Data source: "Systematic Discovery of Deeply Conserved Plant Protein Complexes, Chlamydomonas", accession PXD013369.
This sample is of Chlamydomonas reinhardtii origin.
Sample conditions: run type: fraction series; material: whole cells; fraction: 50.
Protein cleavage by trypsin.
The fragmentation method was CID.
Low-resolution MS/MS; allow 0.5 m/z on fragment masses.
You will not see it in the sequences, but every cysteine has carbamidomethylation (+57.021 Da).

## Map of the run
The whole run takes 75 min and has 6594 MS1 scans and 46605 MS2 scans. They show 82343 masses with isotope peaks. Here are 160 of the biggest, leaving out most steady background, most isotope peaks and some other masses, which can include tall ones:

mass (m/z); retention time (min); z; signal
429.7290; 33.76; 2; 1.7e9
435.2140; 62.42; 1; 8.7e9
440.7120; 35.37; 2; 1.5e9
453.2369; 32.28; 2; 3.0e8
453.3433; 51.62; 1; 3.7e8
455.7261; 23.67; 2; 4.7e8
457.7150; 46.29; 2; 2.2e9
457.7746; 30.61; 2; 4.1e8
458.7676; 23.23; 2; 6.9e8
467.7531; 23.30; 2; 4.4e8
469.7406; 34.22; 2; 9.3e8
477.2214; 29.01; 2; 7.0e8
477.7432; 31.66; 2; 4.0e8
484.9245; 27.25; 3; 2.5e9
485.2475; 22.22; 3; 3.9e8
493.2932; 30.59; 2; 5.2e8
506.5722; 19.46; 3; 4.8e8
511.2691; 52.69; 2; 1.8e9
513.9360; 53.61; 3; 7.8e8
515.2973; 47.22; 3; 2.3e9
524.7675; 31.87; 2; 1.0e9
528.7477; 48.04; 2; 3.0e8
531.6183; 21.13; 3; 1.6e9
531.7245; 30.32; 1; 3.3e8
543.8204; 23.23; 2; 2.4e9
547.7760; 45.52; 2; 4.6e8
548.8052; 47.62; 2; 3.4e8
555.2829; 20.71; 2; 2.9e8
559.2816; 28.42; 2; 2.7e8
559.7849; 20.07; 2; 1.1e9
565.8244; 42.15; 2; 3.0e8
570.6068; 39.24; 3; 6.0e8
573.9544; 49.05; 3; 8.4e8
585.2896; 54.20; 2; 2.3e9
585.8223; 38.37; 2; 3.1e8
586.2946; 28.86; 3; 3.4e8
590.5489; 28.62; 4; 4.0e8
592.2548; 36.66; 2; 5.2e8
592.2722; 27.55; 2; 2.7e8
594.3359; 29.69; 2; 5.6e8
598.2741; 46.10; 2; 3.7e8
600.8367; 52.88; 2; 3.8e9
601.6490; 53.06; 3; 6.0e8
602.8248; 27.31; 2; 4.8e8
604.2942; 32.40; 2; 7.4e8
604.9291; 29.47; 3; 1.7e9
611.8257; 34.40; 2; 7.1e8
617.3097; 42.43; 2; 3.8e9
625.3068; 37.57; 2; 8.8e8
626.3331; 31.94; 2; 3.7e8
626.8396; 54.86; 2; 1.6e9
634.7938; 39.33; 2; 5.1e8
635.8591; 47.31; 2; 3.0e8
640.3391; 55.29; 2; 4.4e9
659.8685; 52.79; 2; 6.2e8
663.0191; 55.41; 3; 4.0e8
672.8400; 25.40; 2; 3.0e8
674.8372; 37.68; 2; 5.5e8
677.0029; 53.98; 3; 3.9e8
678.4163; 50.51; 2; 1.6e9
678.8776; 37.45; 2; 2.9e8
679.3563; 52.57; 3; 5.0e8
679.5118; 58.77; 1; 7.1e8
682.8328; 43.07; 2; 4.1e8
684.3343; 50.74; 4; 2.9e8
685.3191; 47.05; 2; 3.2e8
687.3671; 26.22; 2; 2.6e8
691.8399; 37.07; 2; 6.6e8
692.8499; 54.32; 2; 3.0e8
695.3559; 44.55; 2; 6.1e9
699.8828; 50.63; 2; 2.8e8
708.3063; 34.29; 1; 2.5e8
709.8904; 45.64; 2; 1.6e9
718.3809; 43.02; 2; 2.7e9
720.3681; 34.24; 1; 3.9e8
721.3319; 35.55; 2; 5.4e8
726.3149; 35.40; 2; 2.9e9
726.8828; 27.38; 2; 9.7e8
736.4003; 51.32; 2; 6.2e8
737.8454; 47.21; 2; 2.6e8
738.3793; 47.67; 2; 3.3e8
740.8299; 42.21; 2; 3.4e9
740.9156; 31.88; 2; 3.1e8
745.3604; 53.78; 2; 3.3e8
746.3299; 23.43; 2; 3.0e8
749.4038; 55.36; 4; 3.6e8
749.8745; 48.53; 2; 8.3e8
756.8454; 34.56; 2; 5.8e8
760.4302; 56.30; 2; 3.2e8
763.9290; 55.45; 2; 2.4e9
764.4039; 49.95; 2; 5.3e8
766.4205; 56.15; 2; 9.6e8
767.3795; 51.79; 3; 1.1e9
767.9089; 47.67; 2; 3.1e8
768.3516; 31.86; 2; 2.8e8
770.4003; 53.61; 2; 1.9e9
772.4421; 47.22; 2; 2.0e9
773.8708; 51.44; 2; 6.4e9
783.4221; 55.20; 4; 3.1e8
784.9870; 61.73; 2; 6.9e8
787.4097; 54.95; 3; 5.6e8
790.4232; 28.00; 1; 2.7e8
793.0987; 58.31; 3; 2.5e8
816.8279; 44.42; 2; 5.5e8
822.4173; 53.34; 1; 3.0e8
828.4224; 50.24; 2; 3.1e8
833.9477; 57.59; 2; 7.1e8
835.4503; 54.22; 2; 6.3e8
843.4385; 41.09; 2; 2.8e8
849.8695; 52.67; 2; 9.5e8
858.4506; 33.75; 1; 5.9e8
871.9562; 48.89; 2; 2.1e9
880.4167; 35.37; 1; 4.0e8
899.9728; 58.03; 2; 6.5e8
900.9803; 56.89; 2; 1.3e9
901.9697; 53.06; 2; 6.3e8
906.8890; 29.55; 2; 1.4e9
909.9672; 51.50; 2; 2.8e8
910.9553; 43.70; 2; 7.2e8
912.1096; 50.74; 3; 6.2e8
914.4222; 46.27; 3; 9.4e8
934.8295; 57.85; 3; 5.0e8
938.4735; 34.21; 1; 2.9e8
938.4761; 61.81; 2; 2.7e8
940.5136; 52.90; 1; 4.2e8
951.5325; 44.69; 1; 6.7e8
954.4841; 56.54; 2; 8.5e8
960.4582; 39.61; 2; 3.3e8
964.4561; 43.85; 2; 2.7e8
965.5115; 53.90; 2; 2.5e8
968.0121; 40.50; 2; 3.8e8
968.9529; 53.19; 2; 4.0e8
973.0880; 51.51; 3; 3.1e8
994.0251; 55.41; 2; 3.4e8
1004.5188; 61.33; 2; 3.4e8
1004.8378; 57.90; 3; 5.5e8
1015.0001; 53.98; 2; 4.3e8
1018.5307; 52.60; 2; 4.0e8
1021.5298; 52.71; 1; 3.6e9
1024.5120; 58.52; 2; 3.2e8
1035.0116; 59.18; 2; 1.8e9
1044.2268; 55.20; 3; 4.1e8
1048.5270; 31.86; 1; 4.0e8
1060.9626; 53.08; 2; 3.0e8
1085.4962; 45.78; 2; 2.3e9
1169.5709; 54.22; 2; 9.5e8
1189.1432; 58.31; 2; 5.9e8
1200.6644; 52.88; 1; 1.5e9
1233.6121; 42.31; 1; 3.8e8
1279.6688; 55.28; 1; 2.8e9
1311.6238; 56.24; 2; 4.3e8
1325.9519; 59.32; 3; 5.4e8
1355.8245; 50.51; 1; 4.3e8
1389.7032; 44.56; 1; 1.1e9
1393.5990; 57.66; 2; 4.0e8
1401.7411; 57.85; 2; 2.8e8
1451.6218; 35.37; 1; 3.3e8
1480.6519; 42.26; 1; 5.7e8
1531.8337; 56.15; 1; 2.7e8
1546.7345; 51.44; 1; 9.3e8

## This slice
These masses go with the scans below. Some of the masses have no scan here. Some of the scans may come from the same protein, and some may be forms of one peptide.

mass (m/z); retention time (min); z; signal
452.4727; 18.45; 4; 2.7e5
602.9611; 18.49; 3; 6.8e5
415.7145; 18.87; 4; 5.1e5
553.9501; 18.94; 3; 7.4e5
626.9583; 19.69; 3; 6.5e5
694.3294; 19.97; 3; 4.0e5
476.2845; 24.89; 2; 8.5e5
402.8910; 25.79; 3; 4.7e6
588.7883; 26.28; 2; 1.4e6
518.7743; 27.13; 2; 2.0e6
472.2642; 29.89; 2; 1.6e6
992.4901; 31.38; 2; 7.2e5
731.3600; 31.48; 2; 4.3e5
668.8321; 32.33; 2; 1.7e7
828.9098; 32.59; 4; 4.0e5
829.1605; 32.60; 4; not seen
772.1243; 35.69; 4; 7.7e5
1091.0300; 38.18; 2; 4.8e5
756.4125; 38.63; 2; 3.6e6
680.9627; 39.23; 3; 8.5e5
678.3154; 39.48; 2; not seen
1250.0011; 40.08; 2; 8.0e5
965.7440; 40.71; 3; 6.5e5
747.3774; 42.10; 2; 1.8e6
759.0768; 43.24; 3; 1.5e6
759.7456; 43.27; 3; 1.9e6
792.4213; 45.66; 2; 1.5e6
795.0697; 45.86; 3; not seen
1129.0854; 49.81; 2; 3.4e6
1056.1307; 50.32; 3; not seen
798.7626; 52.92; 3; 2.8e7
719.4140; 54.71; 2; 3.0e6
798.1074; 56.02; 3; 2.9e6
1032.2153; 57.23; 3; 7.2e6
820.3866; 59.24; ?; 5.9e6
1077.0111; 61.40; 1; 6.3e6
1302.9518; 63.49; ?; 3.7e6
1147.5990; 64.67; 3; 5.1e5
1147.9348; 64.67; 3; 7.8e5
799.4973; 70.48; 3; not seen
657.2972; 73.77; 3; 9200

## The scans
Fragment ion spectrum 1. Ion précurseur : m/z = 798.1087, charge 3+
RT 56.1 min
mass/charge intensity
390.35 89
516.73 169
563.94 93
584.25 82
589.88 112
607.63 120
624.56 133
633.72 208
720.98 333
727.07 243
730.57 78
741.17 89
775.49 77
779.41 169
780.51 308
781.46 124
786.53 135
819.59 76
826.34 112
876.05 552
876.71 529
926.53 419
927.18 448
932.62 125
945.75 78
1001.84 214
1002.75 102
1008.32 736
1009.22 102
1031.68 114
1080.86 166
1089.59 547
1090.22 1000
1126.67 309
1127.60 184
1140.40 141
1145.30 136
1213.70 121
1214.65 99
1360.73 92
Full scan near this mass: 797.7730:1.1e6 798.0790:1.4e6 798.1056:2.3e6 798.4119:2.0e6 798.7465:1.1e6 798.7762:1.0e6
Matched peaks:
- y4, 390.35
- y11, 1126.67
- y11++, 563.94
- y12, 1213.70
- y12++, 607.63
- y13, 1360.73
- y14++, 730.57
- b8, 819.59
- b9, 932.62
- b10, 1031.68
- b10++, 516.73
- b11++, 589.88
- b12++, 633.72
- b19++, 1001.84
- b21++, 1080.86
- b12-H2O++, 624.56
- y11 13C, 1127.60
- y12 13C, 1214.65
Possible sequences:
- LHSAPVDVLVFSPANDLLLSAGR via the M+1 peak (prob. 90%)
Source protein: Cilia- and flagella-associated protein 43 (CHLRE_16g691440v5, A0A2K3CWA0)

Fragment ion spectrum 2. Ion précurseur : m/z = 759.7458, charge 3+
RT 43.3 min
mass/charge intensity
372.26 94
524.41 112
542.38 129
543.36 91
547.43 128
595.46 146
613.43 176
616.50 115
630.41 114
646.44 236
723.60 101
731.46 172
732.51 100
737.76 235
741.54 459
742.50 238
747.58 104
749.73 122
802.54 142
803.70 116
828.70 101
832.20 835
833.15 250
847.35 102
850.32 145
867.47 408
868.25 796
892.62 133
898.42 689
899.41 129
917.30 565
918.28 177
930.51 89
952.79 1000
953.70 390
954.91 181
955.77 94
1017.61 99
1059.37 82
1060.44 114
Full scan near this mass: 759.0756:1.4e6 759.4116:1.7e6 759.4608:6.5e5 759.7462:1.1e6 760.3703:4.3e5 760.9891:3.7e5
Matched peaks:
- y6, 616.50
- y7, 731.46
- y8, 802.54
- y10, 930.51
- y11, 1017.61
- y18++, 832.20
- y19++, 867.47
- y20++, 917.30
- y21++, 952.79
- y24++, 1059.37
- b5, 372.26
- b7, 542.38
- b8, 613.43
- b18++, 737.76
- b7-H2O, 524.41
- b8-H2O, 595.46
- y7 13C, 732.51
Possible sequences:
- ASGGVAVAPGGHLLASGAADGTVALR via the M+2 peak (prob. 90%)
Source protein: Cilia- and flagella-associated protein 43 (CHLRE_16g691440v5, A0A2K3CWA0)

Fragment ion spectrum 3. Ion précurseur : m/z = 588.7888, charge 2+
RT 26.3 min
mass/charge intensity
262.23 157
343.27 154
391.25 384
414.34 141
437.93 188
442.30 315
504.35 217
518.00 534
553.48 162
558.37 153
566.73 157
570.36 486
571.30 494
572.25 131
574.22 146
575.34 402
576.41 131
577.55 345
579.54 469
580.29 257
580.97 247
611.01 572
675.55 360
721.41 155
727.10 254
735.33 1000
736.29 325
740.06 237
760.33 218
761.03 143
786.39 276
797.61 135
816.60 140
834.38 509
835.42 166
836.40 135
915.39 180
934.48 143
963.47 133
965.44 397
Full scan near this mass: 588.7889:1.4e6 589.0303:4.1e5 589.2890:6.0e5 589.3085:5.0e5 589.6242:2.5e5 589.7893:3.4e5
Matched peaks:
- y2, 262.23
- y3, 391.25
- y4, 504.35
- y5, 575.34
- y6, 735.33
- y7, 834.38
- y8, 963.47
- y9++, 518.00
- y10++, 553.48
- b4, 343.27
- b5, 442.30
- b8, 786.39
- b9, 915.39
- p-H2O++, 579.54
- y5 13C, 576.41
- y6 13C, 736.29
- y7 13C, 835.42
Possible sequences:
- AAAEVCALESR (prob. 99%)
Source protein: Cilia- and flagella-associated protein 43 (CHLRE_16g691440v5, A0A2K3CWA0)

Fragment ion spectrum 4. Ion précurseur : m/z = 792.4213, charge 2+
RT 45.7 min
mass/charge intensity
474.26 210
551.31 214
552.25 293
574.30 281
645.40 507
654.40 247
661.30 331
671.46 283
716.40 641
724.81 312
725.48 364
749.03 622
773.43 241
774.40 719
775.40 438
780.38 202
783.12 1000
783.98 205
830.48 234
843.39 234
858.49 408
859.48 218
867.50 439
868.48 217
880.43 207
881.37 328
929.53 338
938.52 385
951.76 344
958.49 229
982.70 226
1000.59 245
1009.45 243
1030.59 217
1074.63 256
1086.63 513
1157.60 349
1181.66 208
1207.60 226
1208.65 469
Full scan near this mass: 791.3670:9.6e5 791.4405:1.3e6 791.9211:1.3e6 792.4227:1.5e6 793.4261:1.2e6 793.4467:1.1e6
Matched peaks:
- y4, 474.26
- y6, 716.40
- y7, 830.48
- y8, 958.49
- y9, 1086.63
- y10, 1157.60
- y12++, 671.46
- p-H2O++, 783.12
Possible sequences:
- EIALAQQNELGELR (prob. 90%)
Source protein: Cilia- and flagella-associated protein 43 (CHLRE_16g691440v5, A0A2K3CWA0)

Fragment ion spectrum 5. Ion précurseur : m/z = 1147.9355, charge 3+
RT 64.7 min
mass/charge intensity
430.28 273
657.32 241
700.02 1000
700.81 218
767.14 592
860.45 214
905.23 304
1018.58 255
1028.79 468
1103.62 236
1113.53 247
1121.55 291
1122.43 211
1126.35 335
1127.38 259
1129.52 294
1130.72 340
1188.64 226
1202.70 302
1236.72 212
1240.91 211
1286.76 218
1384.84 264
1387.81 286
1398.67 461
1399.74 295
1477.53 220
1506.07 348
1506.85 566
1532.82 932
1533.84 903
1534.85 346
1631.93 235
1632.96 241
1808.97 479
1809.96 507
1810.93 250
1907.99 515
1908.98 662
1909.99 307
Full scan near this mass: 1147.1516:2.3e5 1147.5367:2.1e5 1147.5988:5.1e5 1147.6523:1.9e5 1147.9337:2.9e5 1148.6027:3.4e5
Matched peaks:
- y4, 430.28
- y7, 657.32
- y10, 1018.58
- y12, 1236.72
- y15, 1532.82
- y15++, 767.14
- y16, 1631.93
- y22++, 1121.55
- b17, 1808.97
- b17++, 905.23
- b18, 1907.99
- b28++, 1477.53
- b29++, 1506.07
- b23-H2O++, 1202.70
- b22-H2O++ or b22-NH3++, 1129.52
- y15 13C, 1533.84
- y16 13C, 1632.96
- b17 13C, 1809.96
- b18 13C, 1908.98
Possible sequences:
- VIEPLLAAEDFSFYGGVVPQAAFTFLGIGDPAK via the M+2 peak (prob. 90%)
Source protein: Peptidase M20 dimerisation domain-containing protein (CHLRE_12g560800v5, A0A2K3D5H2)

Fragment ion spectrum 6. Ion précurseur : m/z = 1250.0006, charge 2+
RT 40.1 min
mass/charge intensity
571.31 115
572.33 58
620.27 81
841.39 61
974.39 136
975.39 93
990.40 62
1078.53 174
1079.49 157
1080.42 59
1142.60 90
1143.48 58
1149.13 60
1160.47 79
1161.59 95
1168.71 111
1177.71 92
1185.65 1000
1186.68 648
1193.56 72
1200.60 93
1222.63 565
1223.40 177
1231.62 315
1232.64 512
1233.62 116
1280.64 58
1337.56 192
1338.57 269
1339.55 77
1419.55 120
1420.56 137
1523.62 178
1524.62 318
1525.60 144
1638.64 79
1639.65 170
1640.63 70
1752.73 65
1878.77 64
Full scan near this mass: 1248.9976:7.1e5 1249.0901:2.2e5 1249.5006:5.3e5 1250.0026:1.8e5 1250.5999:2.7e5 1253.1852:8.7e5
Matched peaks:
- y5, 620.27
- y11, 1078.53
- y12, 1193.56
- y13, 1280.64
- y14, 1337.56
- y15, 1523.62
- y16, 1638.64
- b13, 974.39
- b14, 1160.47
- b17, 1419.55
- b12-H2O, 841.39
- b14-H2O, 1142.60
- b13 13C, 975.39
Possible sequences:
- SGGGGGGGGSDLDWGSDGGGGDDYQPGR via the M+2 peak (prob. 90%)
Source protein: 16S rRNA (uracil(1498)-N(3))-methyltransferase (CHLRE_03g175800v5, A0A2K3DXF2)

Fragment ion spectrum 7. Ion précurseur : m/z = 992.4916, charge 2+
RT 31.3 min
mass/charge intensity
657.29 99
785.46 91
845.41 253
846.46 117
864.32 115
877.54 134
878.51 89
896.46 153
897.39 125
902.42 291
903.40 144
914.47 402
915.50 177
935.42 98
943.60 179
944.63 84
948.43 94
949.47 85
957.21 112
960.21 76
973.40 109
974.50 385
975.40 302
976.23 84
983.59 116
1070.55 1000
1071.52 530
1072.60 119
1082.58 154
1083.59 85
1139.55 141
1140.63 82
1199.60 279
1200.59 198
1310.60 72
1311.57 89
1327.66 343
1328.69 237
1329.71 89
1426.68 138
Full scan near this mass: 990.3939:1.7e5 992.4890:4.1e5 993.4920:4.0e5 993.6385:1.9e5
Matched peaks:
- y9, 845.41
- y10, 902.42
- y11, 973.40
- y12, 1070.55
- y13, 1199.60
- y14, 1327.66
- y15, 1426.68
- b7, 657.29
- b8, 785.46
- b9, 914.47
- b11, 1082.58
- b12, 1139.55
- y14-NH3, 1310.60
- b9-H2O, 896.46
- p-H2O++, 983.59
- y9 13C, 846.46
- y10 13C, 903.40
- b9 13C, 915.50
- y12 13C, 1071.52
- b11 13C, 1083.59
- b12 13C, 1140.63
- y13 13C, 1200.59
- y14 13C, 1328.69
Possible sequences:
- SAASQLVQEPAGPGPSSSSAR (prob. 90%)
Source protein: histone acetyltransferase (CHLRE_06g256200v5, A8HY46)

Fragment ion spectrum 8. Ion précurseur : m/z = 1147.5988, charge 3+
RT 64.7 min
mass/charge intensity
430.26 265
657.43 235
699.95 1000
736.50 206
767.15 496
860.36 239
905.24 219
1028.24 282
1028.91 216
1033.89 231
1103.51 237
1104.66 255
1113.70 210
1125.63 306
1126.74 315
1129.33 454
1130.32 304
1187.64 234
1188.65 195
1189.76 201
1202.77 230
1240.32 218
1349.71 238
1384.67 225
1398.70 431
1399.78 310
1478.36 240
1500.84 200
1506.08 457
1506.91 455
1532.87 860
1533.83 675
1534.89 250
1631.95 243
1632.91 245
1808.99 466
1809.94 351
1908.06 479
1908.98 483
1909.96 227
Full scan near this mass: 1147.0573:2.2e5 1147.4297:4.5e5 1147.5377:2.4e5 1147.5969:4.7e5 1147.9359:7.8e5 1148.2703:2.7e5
Matched peaks:
- y4, 430.26
- y7, 657.43
- y15, 1532.87
- y15++, 767.15
- y16, 1631.95
- b7, 736.50
- b17, 1808.99
- b17++, 905.24
- b18, 1908.06
- b29++, 1506.08
- b22-H2O++, 1129.33
- b23-H2O++, 1202.77
- y15 13C, 1533.83
- y16 13C, 1632.91
- b17 13C, 1809.94
- b18 13C, 1908.98
Possible sequences:
- VIEPLLAAEDFSFYGGVVPQAAFTFLGIGDPAK via the M+1 peak (prob. 60%)
- anything else (prob. 40%)
Source protein: Peptidase M20 dimerisation domain-containing protein (CHLRE_12g560800v5, A0A2K3D5H2), if the peptide is right

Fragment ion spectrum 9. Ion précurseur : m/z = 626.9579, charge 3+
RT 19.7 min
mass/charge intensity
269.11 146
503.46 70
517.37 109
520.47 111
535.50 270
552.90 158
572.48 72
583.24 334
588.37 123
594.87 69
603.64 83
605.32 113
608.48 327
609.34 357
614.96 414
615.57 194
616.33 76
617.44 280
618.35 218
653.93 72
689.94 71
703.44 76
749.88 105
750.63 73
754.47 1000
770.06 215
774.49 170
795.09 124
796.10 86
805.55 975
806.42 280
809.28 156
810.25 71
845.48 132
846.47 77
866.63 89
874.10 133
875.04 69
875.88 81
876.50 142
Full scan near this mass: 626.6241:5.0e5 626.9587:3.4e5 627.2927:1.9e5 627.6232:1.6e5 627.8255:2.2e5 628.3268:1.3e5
Matched peaks:
- y6, 572.48
- y7, 703.44
- y8, 774.49
- y9, 845.48
- y11++, 535.50
- y14++, 689.94
- y15++, 770.06
- y16++, 805.55
- y17++, 874.10
- y17+++, 583.24
- b2, 269.11
- b7, 809.28
- b9++, 517.37
- b10++, 552.90
- b11++, 588.37
- b12++, 653.93
- b17++, 866.63
- b7 13C, 810.25
- y9 13C, 846.47
Possible sequences:
- MHACGHDSHAAMLLGAAK via the M+1 peak (prob. 99%)
Source protein: Peptidase M20 dimerisation domain-containing protein (CHLRE_12g560800v5, A0A2K3D5H2)

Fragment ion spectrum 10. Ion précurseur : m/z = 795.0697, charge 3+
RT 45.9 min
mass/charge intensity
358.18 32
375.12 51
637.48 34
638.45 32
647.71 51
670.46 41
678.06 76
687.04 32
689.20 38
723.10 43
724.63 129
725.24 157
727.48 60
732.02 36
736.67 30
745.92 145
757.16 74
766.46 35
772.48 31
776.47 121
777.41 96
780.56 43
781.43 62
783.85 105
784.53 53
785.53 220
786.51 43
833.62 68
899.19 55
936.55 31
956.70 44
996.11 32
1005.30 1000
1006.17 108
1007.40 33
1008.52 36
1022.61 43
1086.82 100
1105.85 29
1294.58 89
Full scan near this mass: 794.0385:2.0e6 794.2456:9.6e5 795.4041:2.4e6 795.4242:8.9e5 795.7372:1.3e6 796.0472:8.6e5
Matched peaks:
- y9, 689.20
- y17++, 678.06
- y19++, 783.85
- y20++, 833.62
- y21++, 899.19
- y22++, 956.70
- y23++, 1005.30
- y23+++, 670.46
- y24++, 1086.82
- y24+++, 724.63
- y25+++, 757.16
- b3, 375.12
- y11-H2O, 785.53
- y23-H2O++, 996.11
- b3-NH3, 358.18
- y11-H2O 13C, 786.51
Possible sequences:
- NPYPDMVLVRPLGGAGGGGAGGGASR (prob. 90%)
Source protein: Cilia- and flagella-associated protein 43 (CHLRE_16g691440v5, A0A2K3CWA0)

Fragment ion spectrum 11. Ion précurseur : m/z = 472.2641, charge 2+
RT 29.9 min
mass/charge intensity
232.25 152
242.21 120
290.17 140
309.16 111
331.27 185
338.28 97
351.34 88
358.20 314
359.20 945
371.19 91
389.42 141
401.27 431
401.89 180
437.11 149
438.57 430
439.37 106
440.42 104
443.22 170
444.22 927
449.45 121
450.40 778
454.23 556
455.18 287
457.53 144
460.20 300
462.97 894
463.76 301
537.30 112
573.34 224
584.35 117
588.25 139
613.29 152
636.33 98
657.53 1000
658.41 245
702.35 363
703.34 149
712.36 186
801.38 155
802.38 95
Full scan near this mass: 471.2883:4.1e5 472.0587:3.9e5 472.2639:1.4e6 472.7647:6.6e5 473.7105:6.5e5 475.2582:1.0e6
Matched peaks:
- y2, 232.25
- y3, 331.27
- y4, 444.22
- y5, 573.34
- y6, 702.35
- y7, 801.38
- y7++, 401.27
- b3, 242.21
- b4, 371.19
- b6, 613.29
- b7, 712.36
- p-H2O++, 462.97
- y6 13C, 703.34
- y7 13C, 802.38
Possible sequences:
- AAVEELVGR (prob. 99%)
Source protein: Cilia- and flagella-associated protein 43 (CHLRE_16g691440v5, A0A2K3CWA0)

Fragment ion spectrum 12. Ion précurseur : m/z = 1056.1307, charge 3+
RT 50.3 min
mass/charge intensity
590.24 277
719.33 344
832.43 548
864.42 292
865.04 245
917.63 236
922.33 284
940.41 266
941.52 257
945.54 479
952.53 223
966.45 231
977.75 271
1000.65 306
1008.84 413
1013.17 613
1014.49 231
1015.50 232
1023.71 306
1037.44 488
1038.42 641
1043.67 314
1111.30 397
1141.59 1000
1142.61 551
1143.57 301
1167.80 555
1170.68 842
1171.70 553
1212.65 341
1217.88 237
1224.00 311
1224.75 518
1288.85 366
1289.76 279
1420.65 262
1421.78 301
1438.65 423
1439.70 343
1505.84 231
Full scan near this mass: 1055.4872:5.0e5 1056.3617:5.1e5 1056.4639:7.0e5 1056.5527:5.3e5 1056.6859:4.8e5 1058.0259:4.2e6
Matched peaks:
- y6, 590.24
- y7, 719.33
- y8, 832.43
- y9, 945.54
- y11, 1141.59
- y12, 1212.65
- y16++, 864.42
- y17++, 922.33
- y27+++, 1008.84
- b9, 966.45
- b13, 1438.65
- b17++, 977.75
- b18++, 1013.17
- b20++, 1111.30
- b21++, 1167.80
- b22++, 1224.00
- b23++, 1288.85
- b13-H2O, 1420.65
- y11 13C, 1142.61
- b13 13C, 1439.70
Possible sequences:
- AAAHDEELELEDDPEECAPVLLEGEDGGR via the M+1 peak (prob. 90%)
Source protein: C-CAP/cofactor C-like domain-containing protein (CHLRE_06g293250v5, A0A2K3DQJ6)

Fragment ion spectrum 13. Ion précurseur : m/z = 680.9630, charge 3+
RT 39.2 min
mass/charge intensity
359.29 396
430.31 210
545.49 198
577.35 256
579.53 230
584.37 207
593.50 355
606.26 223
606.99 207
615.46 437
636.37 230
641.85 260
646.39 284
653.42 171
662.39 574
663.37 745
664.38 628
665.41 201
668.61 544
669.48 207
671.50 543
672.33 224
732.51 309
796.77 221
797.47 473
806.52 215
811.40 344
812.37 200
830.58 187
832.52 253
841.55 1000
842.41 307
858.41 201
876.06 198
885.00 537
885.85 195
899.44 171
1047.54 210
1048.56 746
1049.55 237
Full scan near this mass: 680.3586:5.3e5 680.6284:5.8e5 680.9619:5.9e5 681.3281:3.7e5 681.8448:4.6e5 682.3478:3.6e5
Matched peaks:
- y3, 359.29
- y4, 430.31
- y5, 577.35
- y7, 811.40
- b9, 899.44
- b13++, 615.46
- b15++, 732.51
- b17++, 841.55
- y6-H2O, 646.39
- b13-H2O++, 606.26
- b17-H2O++, 832.52
- b18-H2O++ or y18-H2O++, 876.06
- y18++ or b18++, 885.00
- y7 13C, 812.37
Possible sequences:
- RDPAGDDGDGDSAFSFASPR via the M+1 peak (prob. 90%)
Source protein: C-CAP/cofactor C-like domain-containing protein (CHLRE_06g293250v5, A0A2K3DQJ6)

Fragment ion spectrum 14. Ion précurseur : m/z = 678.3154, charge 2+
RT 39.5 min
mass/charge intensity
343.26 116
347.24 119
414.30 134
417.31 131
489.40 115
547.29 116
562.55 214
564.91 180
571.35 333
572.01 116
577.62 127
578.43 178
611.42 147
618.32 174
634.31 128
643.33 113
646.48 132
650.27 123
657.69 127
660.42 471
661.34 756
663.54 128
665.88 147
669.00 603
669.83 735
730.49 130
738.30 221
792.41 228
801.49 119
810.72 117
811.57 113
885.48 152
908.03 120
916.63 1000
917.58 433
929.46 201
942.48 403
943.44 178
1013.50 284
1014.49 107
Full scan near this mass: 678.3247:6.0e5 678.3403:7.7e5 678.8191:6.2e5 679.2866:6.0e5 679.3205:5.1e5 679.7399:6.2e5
Matched peaks:
- y6, 738.30
- y7, 885.48
- y8, 942.48
- y9, 1013.50
- y10++, 571.35
- b3, 343.26
- b4, 414.30
- b6, 618.32
- p-H2O++, 669.00
- y8 13C, 943.44
- y9 13C, 1014.49
Possible sequences:
- DVQAGFNTDFNK (prob. 90%)
Source protein: Cilia- and flagella-associated protein 43 (CHLRE_16g691440v5, A0A2K3CWA0)

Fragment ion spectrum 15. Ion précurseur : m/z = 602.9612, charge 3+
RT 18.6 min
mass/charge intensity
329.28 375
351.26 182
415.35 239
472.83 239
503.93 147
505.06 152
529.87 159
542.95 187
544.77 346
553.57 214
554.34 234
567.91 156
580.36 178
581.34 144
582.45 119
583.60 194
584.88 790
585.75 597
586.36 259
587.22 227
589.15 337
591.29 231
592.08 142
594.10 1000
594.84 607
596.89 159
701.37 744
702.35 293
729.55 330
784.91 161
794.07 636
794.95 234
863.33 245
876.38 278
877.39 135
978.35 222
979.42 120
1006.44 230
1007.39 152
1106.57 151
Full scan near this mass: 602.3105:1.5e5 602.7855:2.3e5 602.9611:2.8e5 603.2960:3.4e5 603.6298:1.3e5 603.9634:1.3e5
Matched peaks:
- y5, 505.06
- y7, 701.37
- y7++, 351.26
- y8++, 415.35
- y9++, 472.83
- y13++, 729.55
- y14++, 794.07
- y14+++, 529.87
- b7, 863.33
- b8, 978.35
- b9, 1106.57
- b9++, 553.57
- y14-H2O++, 784.91
- b9-H2O++, 544.77
- y7 13C, 702.35
- b8 13C, 979.42
Possible sequences:
- GYEMRPEDKPVEAASK (prob. 90%)
Source protein: Uncharacterized protein (CHLRE_02g111450v5, A8I382)

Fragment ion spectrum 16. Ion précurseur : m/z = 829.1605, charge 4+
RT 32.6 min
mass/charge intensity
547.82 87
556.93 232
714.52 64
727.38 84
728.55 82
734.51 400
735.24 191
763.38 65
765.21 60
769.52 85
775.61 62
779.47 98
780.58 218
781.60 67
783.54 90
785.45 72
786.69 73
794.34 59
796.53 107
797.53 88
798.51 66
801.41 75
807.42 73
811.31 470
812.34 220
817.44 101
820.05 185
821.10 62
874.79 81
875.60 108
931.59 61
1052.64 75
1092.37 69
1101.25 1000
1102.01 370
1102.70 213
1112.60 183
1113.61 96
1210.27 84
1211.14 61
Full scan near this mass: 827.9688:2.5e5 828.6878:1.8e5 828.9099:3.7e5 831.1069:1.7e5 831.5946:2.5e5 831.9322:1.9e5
Matched peaks:
- y7, 727.38
- y16++, 775.61
- y19++, 874.79
- y20++, 931.59
- y24++, 1052.64
- y25++, 1101.25
- y25+++, 734.51
- y27++, 1210.27
- b10, 1112.60
- b10++, 556.93
- y17++ or b17++, 811.31
- b10 13C, 1113.61
Possible sequences:
- ARKPEQLASMPGGGAIGAAGGHQSGVEASSGSFSR via the M+1 peak (prob. 90%)
Source protein: Cilia- and flagella-associated protein 43 (CHLRE_16g691440v5, A0A2K3CWA0)

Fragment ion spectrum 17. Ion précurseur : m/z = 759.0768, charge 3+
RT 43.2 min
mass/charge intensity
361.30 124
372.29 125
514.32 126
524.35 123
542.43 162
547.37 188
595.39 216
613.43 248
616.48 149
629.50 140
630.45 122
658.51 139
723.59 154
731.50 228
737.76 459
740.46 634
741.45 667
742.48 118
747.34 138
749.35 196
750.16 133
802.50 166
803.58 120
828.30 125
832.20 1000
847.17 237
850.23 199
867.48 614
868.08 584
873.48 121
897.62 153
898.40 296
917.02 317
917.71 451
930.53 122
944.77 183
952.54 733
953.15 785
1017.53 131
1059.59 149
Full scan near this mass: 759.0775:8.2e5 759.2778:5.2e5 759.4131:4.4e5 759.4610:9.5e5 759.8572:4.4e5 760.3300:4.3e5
Matched peaks:
- y6, 616.48
- y7, 731.50
- y8, 802.50
- y9, 873.48
- y10, 930.53
- y11, 1017.53
- y18++, 832.20
- y19++, 867.48
- y20++, 917.02
- y21++, 952.54
- b5, 372.29
- b8, 613.43
- b18++, 737.76
- b7-H2O, 524.35
- b8-H2O, 595.39
- b21-H2O++, 850.23
- b7 or y5-NH3, 542.43
Possible sequences:
- ASGGVAVAPGGHLLASGAADGTVALR (prob. 90%)
Source protein: Cilia- and flagella-associated protein 43 (CHLRE_16g691440v5, A0A2K3CWA0)

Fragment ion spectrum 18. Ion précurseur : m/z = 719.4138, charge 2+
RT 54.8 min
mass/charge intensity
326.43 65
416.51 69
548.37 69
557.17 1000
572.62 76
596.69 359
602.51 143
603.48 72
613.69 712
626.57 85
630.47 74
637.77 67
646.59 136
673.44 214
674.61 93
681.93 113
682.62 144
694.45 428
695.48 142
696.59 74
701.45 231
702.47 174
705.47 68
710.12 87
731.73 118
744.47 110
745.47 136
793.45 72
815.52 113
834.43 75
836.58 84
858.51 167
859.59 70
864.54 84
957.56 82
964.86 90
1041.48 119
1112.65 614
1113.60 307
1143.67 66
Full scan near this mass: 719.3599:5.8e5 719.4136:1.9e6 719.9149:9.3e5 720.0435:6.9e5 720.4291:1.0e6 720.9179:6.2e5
Matched peaks:
- y4, 416.51
- y5, 602.51
- y6, 673.44
- y7, 744.47
- y8, 815.52
- y11, 1112.65
- y11++, 557.17
- y12++, 613.69
- b3, 326.43
- b7, 694.45
- b9, 836.58
- y5 13C, 603.48
- y6 13C, 674.61
- b7 13C, 695.48
- y11 13C, 1113.60
Possible sequences:
- LVLPAEAAAWAGLR (prob. 99%)
Source protein: Cilia- and flagella-associated protein 43 (CHLRE_16g691440v5, A0A2K3CWA0)

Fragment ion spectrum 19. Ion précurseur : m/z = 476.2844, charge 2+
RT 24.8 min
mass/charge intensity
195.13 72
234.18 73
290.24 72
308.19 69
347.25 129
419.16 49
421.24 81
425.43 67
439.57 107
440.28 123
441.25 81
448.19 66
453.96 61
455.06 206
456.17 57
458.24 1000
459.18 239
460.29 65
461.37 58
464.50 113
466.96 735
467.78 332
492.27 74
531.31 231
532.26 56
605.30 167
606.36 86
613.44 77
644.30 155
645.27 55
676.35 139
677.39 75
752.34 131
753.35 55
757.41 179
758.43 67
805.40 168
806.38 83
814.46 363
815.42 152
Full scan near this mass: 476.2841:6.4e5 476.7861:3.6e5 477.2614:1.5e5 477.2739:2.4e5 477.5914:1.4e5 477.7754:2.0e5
Matched peaks:
- y3, 347.25
- y5, 531.31
- y6, 644.30
- y7, 757.41
- y8, 814.46
- b2, 195.13
- b3, 308.19
- b4, 421.24
- b5, 492.27
- b6, 605.30
- b7, 676.35
- b8, 805.40
- b3-H2O, 290.24
- p-H2O++, 466.96
- y5 13C, 532.26
- b6 13C, 606.36
- y6 13C, 645.27
- b7 13C, 677.39
- y7 13C, 758.43
- b8 13C, 806.38
- y8 13C, 815.42
Possible sequences:
- HGLLAIAEK (prob. 99%)
Source protein: Cilia- and flagella-associated protein 43 (CHLRE_16g691440v5, A0A2K3CWA0)

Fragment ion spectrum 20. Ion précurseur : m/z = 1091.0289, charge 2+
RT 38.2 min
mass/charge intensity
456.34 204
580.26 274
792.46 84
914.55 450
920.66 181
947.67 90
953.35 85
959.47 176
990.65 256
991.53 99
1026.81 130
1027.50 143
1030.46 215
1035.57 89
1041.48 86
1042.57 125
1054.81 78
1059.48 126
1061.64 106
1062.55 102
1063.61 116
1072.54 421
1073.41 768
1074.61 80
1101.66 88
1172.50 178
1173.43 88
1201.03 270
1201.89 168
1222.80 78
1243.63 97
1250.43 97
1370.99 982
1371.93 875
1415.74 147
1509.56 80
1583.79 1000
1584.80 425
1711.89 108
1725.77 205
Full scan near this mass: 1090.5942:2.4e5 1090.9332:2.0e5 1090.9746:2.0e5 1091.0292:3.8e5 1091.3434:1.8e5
Matched peaks:
- y4, 456.34
- y9, 959.47
- y10, 1030.46
- y11, 1101.66
- y12, 1172.50
- y13, 1243.63
- y15, 1415.74
- y17, 1583.79
- y17++, 792.46
- y19, 1711.89
- y21++, 920.66
- y24++, 1027.50
- b17, 1222.80
- b20, 1509.56
- b22, 1725.77
- b9-H2O, 580.26
- y12 13C, 1173.43
- y17 13C, 1584.80
Possible sequences:
- GAGGVGAGAPAGDAAAATADTDPALR (prob. 99%)
Source protein: histone acetyltransferase (CHLRE_06g256200v5, A8HY46)

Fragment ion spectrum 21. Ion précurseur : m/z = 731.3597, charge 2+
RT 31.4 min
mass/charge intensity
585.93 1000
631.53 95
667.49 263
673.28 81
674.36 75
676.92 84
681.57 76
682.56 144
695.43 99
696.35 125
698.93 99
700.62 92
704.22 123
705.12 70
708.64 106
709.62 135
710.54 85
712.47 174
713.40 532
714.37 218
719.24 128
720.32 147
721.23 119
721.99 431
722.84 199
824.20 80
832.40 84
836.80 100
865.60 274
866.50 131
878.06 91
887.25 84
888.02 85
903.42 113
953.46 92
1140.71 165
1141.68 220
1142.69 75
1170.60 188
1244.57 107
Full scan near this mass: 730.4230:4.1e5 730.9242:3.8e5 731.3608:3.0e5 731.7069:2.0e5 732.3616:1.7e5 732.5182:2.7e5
Matched peaks:
- y6, 704.22
- y7, 832.40
- y8, 903.42
- y11, 1170.60
- y11++, 585.93
- y12++, 667.49
- b12, 1244.57
- p-H2O++, 721.99
- y6 13C, 705.12
Possible sequences:
- GAYPGLAQHFSDAK (prob. 90%)
Source protein: C-CAP/cofactor C-like domain-containing protein (CHLRE_06g293250v5, A0A2K3DQJ6)

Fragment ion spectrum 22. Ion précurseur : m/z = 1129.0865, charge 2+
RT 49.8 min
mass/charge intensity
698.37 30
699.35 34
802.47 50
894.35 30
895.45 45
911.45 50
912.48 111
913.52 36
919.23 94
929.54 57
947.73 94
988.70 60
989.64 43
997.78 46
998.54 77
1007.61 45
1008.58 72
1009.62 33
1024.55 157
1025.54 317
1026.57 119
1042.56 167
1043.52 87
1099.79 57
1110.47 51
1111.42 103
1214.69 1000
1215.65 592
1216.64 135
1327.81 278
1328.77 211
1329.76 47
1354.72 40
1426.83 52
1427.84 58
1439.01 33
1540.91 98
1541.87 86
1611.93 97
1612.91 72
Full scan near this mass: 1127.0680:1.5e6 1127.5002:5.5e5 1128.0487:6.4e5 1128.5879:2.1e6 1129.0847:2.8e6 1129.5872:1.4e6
Matched peaks:
- y9, 988.70
- y11, 1214.69
- y12, 1327.81
- y14, 1540.91
- y15, 1611.93
- y18++, 919.23
- y19++, 947.73
- b10, 929.54
- b11, 1042.56
- b8-H2O, 698.37
- b8-NH3, 699.35
- b10-H2O, 911.45
- b10-NH3, 912.48
- b11-H2O, 1024.55
- b11-NH3, 1025.54
- b10-NH3 13C, 913.52
- y9 13C, 989.64
- b11-NH3 13C, 1026.57
- b11 13C, 1043.52
- y11 13C, 1215.65
- y12 13C, 1328.77
- y14 13C, 1541.87
- y15 13C, 1612.91
Possible sequences:
- FNTGPGAANVIPESVELQGTVR via the M+1 peak (prob. 90%)
Source protein: Peptidase M20 dimerisation domain-containing protein (CHLRE_12g560800v5, A0A2K3D5H2)

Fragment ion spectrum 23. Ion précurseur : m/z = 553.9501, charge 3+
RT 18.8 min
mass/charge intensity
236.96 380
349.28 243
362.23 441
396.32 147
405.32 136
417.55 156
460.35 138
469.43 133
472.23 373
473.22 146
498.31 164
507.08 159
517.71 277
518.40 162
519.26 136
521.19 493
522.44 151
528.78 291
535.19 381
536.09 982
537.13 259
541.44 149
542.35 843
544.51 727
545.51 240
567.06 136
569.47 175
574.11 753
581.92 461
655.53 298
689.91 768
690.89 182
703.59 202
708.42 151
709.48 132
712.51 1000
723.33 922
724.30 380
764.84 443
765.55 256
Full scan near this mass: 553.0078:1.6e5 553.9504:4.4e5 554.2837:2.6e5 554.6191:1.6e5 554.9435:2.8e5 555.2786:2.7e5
Matched peaks:
- y4, 569.47
- y6, 723.33
- y6++, 362.23
- y10++, 581.92
- y11++, 655.53
- y12++, 712.51
- y13+++, 521.19
- b2, 236.96
- b4, 498.31
- b6, 708.42
- b7++, 405.32
- b8++, 469.43
- b9++, 517.71
- b7-H2O++, 396.32
- b8-H2O++, 460.35
- y6 13C, 724.30
Possible sequences:
- VHNFPLTQPGQHER (prob. 99%)
Source protein: Cilia- and flagella-associated protein 43 (CHLRE_16g691440v5, A0A2K3CWA0)

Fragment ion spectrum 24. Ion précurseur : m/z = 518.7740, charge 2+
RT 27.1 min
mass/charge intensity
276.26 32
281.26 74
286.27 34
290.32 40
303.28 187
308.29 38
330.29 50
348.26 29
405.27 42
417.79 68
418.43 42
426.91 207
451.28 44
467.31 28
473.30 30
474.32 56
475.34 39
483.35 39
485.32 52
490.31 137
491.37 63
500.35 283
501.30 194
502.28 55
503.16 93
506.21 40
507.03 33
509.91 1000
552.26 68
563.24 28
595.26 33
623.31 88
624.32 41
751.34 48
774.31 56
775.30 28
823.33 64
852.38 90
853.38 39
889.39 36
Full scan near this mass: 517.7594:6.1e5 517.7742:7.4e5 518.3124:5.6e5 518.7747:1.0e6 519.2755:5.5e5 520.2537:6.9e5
Matched peaks:
- y3, 451.28
- y4, 552.26
- y5, 623.31
- y6, 751.34
- y7, 852.38
- y7++, 426.91
- y8++, 483.35
- b5, 485.32
- y5-H2O++, 303.28
- b5-H2O, 467.31
- p-H2O++, 509.91
- y5 13C, 624.32
- y7 13C, 853.38
Possible sequences:
- ALTQATFER (prob. 99%)
Source protein: Peptidase M20 dimerisation domain-containing protein (CHLRE_12g560800v5, A0A2K3D5H2)

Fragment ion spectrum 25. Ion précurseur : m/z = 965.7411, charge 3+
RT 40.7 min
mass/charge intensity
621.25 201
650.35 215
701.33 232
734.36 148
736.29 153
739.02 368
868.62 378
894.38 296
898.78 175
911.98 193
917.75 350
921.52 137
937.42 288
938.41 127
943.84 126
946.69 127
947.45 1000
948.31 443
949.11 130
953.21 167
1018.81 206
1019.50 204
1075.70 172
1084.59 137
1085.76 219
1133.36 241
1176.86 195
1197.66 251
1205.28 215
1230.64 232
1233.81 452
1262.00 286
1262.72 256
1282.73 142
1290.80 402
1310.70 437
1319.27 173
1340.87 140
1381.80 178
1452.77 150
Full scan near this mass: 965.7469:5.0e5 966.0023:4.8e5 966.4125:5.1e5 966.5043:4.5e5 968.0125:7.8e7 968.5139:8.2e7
Matched peaks:
- y17++, 868.62
- y20++, 1075.70
- y22++, 1176.86
- y23++, 1205.28
- y24++, 1233.81
- y25++, 1262.00
- y26++, 1290.80
- y27++, 1319.27
- y28+++, 898.78
- y29+++, 917.75
- b18++, 739.02
- y10-H2O, 1230.64
- y19++ or y8, 1018.81
Possible sequences:
- SGGGGGGGGSDLDWGSDGGGGDDYQPGRLER (prob. 90%)
Source protein: 16S rRNA (uracil(1498)-N(3))-methyltransferase (CHLRE_03g175800v5, A0A2K3DXF2)

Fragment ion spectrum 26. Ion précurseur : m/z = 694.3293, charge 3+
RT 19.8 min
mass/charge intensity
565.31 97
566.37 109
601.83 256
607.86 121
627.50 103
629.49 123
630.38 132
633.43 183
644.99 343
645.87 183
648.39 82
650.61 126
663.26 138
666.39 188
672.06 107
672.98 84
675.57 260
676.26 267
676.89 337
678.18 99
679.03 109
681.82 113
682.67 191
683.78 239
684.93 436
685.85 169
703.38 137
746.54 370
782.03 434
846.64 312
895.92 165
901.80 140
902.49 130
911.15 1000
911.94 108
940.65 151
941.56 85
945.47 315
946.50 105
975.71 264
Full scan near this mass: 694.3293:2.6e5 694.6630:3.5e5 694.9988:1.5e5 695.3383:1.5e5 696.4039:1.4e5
Matched peaks:
- y7, 703.38
- y14++, 746.54
- y15++, 782.03
- y16++, 846.64
- y17++, 911.15
- y18++, 975.71
- b11++, 633.43
Possible sequences:
- MEEEASEQHGHITSVAVAR (prob. 90%)
Source protein: Uncharacterized protein (CHLRE_08g364450v5, A8J3X9)

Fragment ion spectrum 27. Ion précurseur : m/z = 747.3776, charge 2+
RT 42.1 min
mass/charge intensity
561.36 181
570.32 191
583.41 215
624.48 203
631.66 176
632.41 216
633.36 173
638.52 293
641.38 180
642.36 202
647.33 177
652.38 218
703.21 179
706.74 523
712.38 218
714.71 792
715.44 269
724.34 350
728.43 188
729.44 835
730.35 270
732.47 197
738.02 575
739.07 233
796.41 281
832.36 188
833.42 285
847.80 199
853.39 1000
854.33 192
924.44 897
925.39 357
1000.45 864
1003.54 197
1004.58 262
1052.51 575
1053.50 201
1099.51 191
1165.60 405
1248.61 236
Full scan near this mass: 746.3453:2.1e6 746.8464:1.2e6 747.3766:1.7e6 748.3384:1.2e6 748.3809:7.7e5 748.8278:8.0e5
Matched peaks:
- y5, 561.36
- y6, 724.34
- y7, 853.39
- y8, 924.44
- y9, 1052.51
- y10, 1165.60
- y10++, 583.41
- y11++, 647.33
- b5, 570.32
- b6, 641.38
- a11, 1248.61
- p-H2O++, 738.02
- y7 13C, 854.33
- y8 13C, 925.39
- y9 13C, 1053.50
Possible sequences:
- ISQLQAEYDEVAK (prob. 99%)
Source protein: Uncharacterized protein (CHLRE_03g176500v5, A8IDW9)

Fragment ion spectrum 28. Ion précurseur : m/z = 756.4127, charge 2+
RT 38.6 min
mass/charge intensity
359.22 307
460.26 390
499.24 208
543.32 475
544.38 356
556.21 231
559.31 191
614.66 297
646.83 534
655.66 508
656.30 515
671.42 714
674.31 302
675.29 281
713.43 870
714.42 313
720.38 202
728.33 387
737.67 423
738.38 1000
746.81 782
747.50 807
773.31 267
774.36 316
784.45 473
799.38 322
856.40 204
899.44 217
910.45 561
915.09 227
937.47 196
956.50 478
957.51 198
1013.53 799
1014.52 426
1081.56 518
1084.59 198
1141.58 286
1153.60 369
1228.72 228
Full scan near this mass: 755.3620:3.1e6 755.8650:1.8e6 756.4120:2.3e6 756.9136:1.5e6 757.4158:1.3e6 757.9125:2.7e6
Matched peaks:
- y3, 359.22
- y5, 559.31
- y6, 656.30
- y7, 713.43
- y8, 784.45
- y9, 899.44
- y10, 956.50
- y11, 1013.53
- y12, 1084.59
- y13, 1141.58
- y14, 1228.72
- y14++, 614.66
- y15++, 671.42
- b6, 499.24
- b7, 556.21
- b9, 728.33
- b10, 799.38
- b11, 856.40
- b14, 1153.60
- p-H2O++, 747.50
- y7 13C, 714.42
- y10 13C, 957.51
- y11 13C, 1014.52
Possible sequences:
- AVLSGAGGDAGPTVALR (prob. 99%)
Source protein: Peptidase M20 dimerisation domain-containing protein (CHLRE_12g560800v5, A0A2K3D5H2)

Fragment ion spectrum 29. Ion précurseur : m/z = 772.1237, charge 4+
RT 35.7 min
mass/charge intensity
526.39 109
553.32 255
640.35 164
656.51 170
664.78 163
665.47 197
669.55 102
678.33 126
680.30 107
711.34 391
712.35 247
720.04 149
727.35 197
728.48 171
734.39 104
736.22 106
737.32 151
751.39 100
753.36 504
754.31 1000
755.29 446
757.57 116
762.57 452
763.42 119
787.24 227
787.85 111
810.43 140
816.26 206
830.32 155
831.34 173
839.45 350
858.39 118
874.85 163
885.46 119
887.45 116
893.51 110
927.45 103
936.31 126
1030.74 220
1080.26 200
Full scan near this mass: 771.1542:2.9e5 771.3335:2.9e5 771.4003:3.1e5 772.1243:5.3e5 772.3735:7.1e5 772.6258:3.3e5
Matched peaks:
- y5, 553.32
- y6, 640.35
- y7, 727.35
- y9, 927.45
- y19++, 874.85
- b7, 754.31
- b8, 885.46
- b14++, 669.55
- b23++, 1030.74
- b24++, 1080.26
- b7 13C, 755.29
Possible sequences:
- KPEQLASMPGGGAIGAAGGHQSGVEASSGSFSR (prob. 90%)
Source protein: Cilia- and flagella-associated protein 43 (CHLRE_16g691440v5, A0A2K3CWA0)

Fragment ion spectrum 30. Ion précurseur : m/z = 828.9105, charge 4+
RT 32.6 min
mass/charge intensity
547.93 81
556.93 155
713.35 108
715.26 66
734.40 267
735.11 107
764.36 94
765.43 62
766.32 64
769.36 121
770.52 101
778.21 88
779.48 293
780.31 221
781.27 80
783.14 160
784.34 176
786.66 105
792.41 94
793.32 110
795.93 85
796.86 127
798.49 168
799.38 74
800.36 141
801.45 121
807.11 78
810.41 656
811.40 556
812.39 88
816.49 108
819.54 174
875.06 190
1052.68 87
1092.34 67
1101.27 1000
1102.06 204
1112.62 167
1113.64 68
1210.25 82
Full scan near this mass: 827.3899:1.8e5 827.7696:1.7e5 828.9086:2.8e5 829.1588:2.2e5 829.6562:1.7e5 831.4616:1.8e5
Relative to scan 29, the neutral mass is about 227.15 Da heavier. The peaks in common include that scan's y19++. Shifted by that mass, divided by the ion's charge: scan 29's b8 to 1112.62 (b10 here), b14++ to 783.14 (b16++ here).
Matched peaks:
- y8, 798.49
- y17++, 810.41
- y19++, 875.06
- y24++, 1052.68
- y25++, 1101.27
- y26+++, 778.21
- y27++, 1210.25
- y27+++, 807.11
- b10, 1112.62
- b10++, 556.93
- b16++, 783.14
- b23+++, 715.26
- y8 13C, 799.38
- b10 13C, 1113.64
Possible sequences:
- ARKPEQLASMPGGGAIGAAGGHQSGVEASSGSFSR (prob. 90%)
Source protein: Cilia- and flagella-associated protein 43 (CHLRE_16g691440v5, A0A2K3CWA0)

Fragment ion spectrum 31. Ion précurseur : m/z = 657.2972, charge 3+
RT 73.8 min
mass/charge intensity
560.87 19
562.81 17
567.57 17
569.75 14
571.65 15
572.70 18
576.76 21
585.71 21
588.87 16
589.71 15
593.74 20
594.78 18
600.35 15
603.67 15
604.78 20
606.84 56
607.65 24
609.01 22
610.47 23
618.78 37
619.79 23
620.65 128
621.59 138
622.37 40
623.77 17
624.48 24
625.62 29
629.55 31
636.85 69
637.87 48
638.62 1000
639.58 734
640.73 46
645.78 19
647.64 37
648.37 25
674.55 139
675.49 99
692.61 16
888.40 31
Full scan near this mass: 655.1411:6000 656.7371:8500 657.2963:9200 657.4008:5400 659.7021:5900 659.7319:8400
Matched peaks: no assignments
Possible sequences: unknown

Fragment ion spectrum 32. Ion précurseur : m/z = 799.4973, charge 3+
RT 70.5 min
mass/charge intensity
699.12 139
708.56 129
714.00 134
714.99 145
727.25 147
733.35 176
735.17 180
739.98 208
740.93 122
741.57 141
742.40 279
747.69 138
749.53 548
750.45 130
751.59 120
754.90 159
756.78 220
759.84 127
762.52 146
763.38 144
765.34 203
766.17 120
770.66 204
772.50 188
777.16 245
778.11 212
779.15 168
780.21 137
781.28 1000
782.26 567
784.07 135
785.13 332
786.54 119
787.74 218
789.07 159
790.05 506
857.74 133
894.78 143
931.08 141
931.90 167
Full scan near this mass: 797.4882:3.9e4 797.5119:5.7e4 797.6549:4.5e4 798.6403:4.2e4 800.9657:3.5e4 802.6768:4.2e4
Matched peaks: no assignments
Possible sequences: none found

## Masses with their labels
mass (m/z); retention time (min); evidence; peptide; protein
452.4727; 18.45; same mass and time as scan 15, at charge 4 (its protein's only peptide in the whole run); GYEMRPEDKPVEAASK; Uncharacterized protein (A8I382) (rests on one peptide)
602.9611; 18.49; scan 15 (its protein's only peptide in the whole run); GYEMRPEDKPVEAASK; Uncharacterized protein (A8I382) (rests on one peptide)
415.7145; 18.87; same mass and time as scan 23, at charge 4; VHNFPLTQPGQHER; Cilia- and flagella-associated protein 43 (A0A2K3CWA0)
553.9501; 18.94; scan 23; VHNFPLTQPGQHER; Cilia- and flagella-associated protein 43 (A0A2K3CWA0)
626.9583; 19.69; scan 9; MHACGHDSHAAMLLGAAK via the M+1 peak; Peptidase M20 dimerisation domain-containing protein (A0A2K3D5H2)
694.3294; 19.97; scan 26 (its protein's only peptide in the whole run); MEEEASEQHGHITSVAVAR; Uncharacterized protein (A8J3X9) (rests on one peptide)
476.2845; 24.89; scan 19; HGLLAIAEK; Cilia- and flagella-associated protein 43 (A0A2K3CWA0)
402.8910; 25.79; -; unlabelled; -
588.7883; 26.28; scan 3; AAAEVCALESR; Cilia- and flagella-associated protein 43 (A0A2K3CWA0)
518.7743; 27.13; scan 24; ALTQATFER; Peptidase M20 dimerisation domain-containing protein (A0A2K3D5H2)
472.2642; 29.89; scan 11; AAVEELVGR; Cilia- and flagella-associated protein 43 (A0A2K3CWA0)
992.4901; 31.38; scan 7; SAASQLVQEPAGPGPSSSSAR; histone acetyltransferase (A8HY46)
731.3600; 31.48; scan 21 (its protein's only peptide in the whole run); GAYPGLAQHFSDAK; C-CAP/cofactor C-like domain-containing protein (A0A2K3DQJ6) (rests on one peptide)
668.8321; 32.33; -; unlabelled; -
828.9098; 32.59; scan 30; ARKPEQLASMPGGGAIGAAGGHQSGVEASSGSFSR; Cilia- and flagella-associated protein 43 (A0A2K3CWA0)
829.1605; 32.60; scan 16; ARKPEQLASMPGGGAIGAAGGHQSGVEASSGSFSR via the M+1 peak; Cilia- and flagella-associated protein 43 (A0A2K3CWA0)
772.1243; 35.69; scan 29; KPEQLASMPGGGAIGAAGGHQSGVEASSGSFSR; Cilia- and flagella-associated protein 43 (A0A2K3CWA0)
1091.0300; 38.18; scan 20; GAGGVGAGAPAGDAAAATADTDPALR; histone acetyltransferase (A8HY46)
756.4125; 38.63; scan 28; AVLSGAGGDAGPTVALR; Peptidase M20 dimerisation domain-containing protein (A0A2K3D5H2)
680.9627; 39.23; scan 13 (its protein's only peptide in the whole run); RDPAGDDGDGDSAFSFASPR via the M+1 peak; C-CAP/cofactor C-like domain-containing protein (A0A2K3DQJ6) (rests on one peptide)
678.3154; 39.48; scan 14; DVQAGFNTDFNK; Cilia- and flagella-associated protein 43 (A0A2K3CWA0)
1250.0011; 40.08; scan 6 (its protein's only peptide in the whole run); SGGGGGGGGSDLDWGSDGGGGDDYQPGR via the M+2 peak; 16S rRNA (uracil(1498)-N(3))-methyltransferase (A0A2K3DXF2) (rests on one peptide)
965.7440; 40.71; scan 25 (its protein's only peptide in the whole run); SGGGGGGGGSDLDWGSDGGGGDDYQPGRLER; 16S rRNA (uracil(1498)-N(3))-methyltransferase (A0A2K3DXF2) (rests on one peptide)
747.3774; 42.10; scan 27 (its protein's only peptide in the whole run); ISQLQAEYDEVAK; Uncharacterized protein (A8IDW9) (rests on one peptide)
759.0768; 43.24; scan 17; ASGGVAVAPGGHLLASGAADGTVALR; Cilia- and flagella-associated protein 43 (A0A2K3CWA0)
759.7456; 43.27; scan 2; ASGGVAVAPGGHLLASGAADGTVALR via the M+2 peak; Cilia- and flagella-associated protein 43 (A0A2K3CWA0)
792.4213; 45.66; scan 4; EIALAQQNELGELR; Cilia- and flagella-associated protein 43 (A0A2K3CWA0)
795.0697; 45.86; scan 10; NPYPDMVLVRPLGGAGGGGAGGGASR; Cilia- and flagella-associated protein 43 (A0A2K3CWA0)
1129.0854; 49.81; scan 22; FNTGPGAANVIPESVELQGTVR via the M+1 peak; Peptidase M20 dimerisation domain-containing protein (A0A2K3D5H2)
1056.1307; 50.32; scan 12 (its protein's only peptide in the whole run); AAAHDEELELEDDPEECAPVLLEGEDGGR via the M+1 peak; C-CAP/cofactor C-like domain-containing protein (A0A2K3DQJ6) (rests on one peptide)
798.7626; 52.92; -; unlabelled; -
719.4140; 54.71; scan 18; LVLPAEAAAWAGLR; Cilia- and flagella-associated protein 43 (A0A2K3CWA0)
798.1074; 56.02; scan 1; LHSAPVDVLVFSPANDLLLSAGR via the M+1 peak; Cilia- and flagella-associated protein 43 (A0A2K3CWA0)
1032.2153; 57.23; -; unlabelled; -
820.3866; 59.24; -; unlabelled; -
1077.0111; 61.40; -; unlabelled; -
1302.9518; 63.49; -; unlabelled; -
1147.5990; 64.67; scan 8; VIEPLLAAEDFSFYGGVVPQAAFTFLGIGDPAK via the M+1 peak (uncertain); Peptidase M20 dimerisation domain-containing protein (A0A2K3D5H2), if the peptide is right
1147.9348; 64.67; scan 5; VIEPLLAAEDFSFYGGVVPQAAFTFLGIGDPAK via the M+2 peak; Peptidase M20 dimerisation domain-containing protein (A0A2K3D5H2)
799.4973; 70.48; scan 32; unlabelled; -
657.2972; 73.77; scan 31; unlabelled; -

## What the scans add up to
- Scans 1, 2, 3, 4, 10, 11, 14, 16, 17, 18, 19, 23, 29 and 30: 12 peptides of Cilia- and flagella-associated protein 43 (CHLRE_16g691440v5, A0A2K3CWA0). These scans cover residues 61-69, 513-535, 626-651, 704-717, 733-758, 980-993, 1124-1135, 1321-1329, 1344-1354, 1442-1476 and 1887-1900 of its 1950 residues.
- Scans 5, 9, 22, 24 and 28: 5 peptides of Peptidase M20 dimerisation domain-containing protein (CHLRE_12g560800v5, A0A2K3D5H2). These scans cover residues 86-102, 127-144, 266-296 and 377-409 of its 472 residues. Scan 8 may belong here too.
- Scans 6 and 25: 2 peptides of 16S rRNA (uracil(1498)-N(3))-methyltransferase (CHLRE_03g175800v5, A0A2K3DXF2). These scans cover residues 297-327 of its 524 residues.
- Scans 7 and 20: 2 peptides of histone acetyltransferase (CHLRE_06g256200v5, A8HY46). These scans cover residues 51-71 and 316-341 of its 517 residues.
- Scans 12, 13 and 21: 3 peptides of C-CAP/cofactor C-like domain-containing protein (CHLRE_06g293250v5, A0A2K3DQJ6). These scans cover residues 117-130, 225-253 and 265-284 of its 576 residues.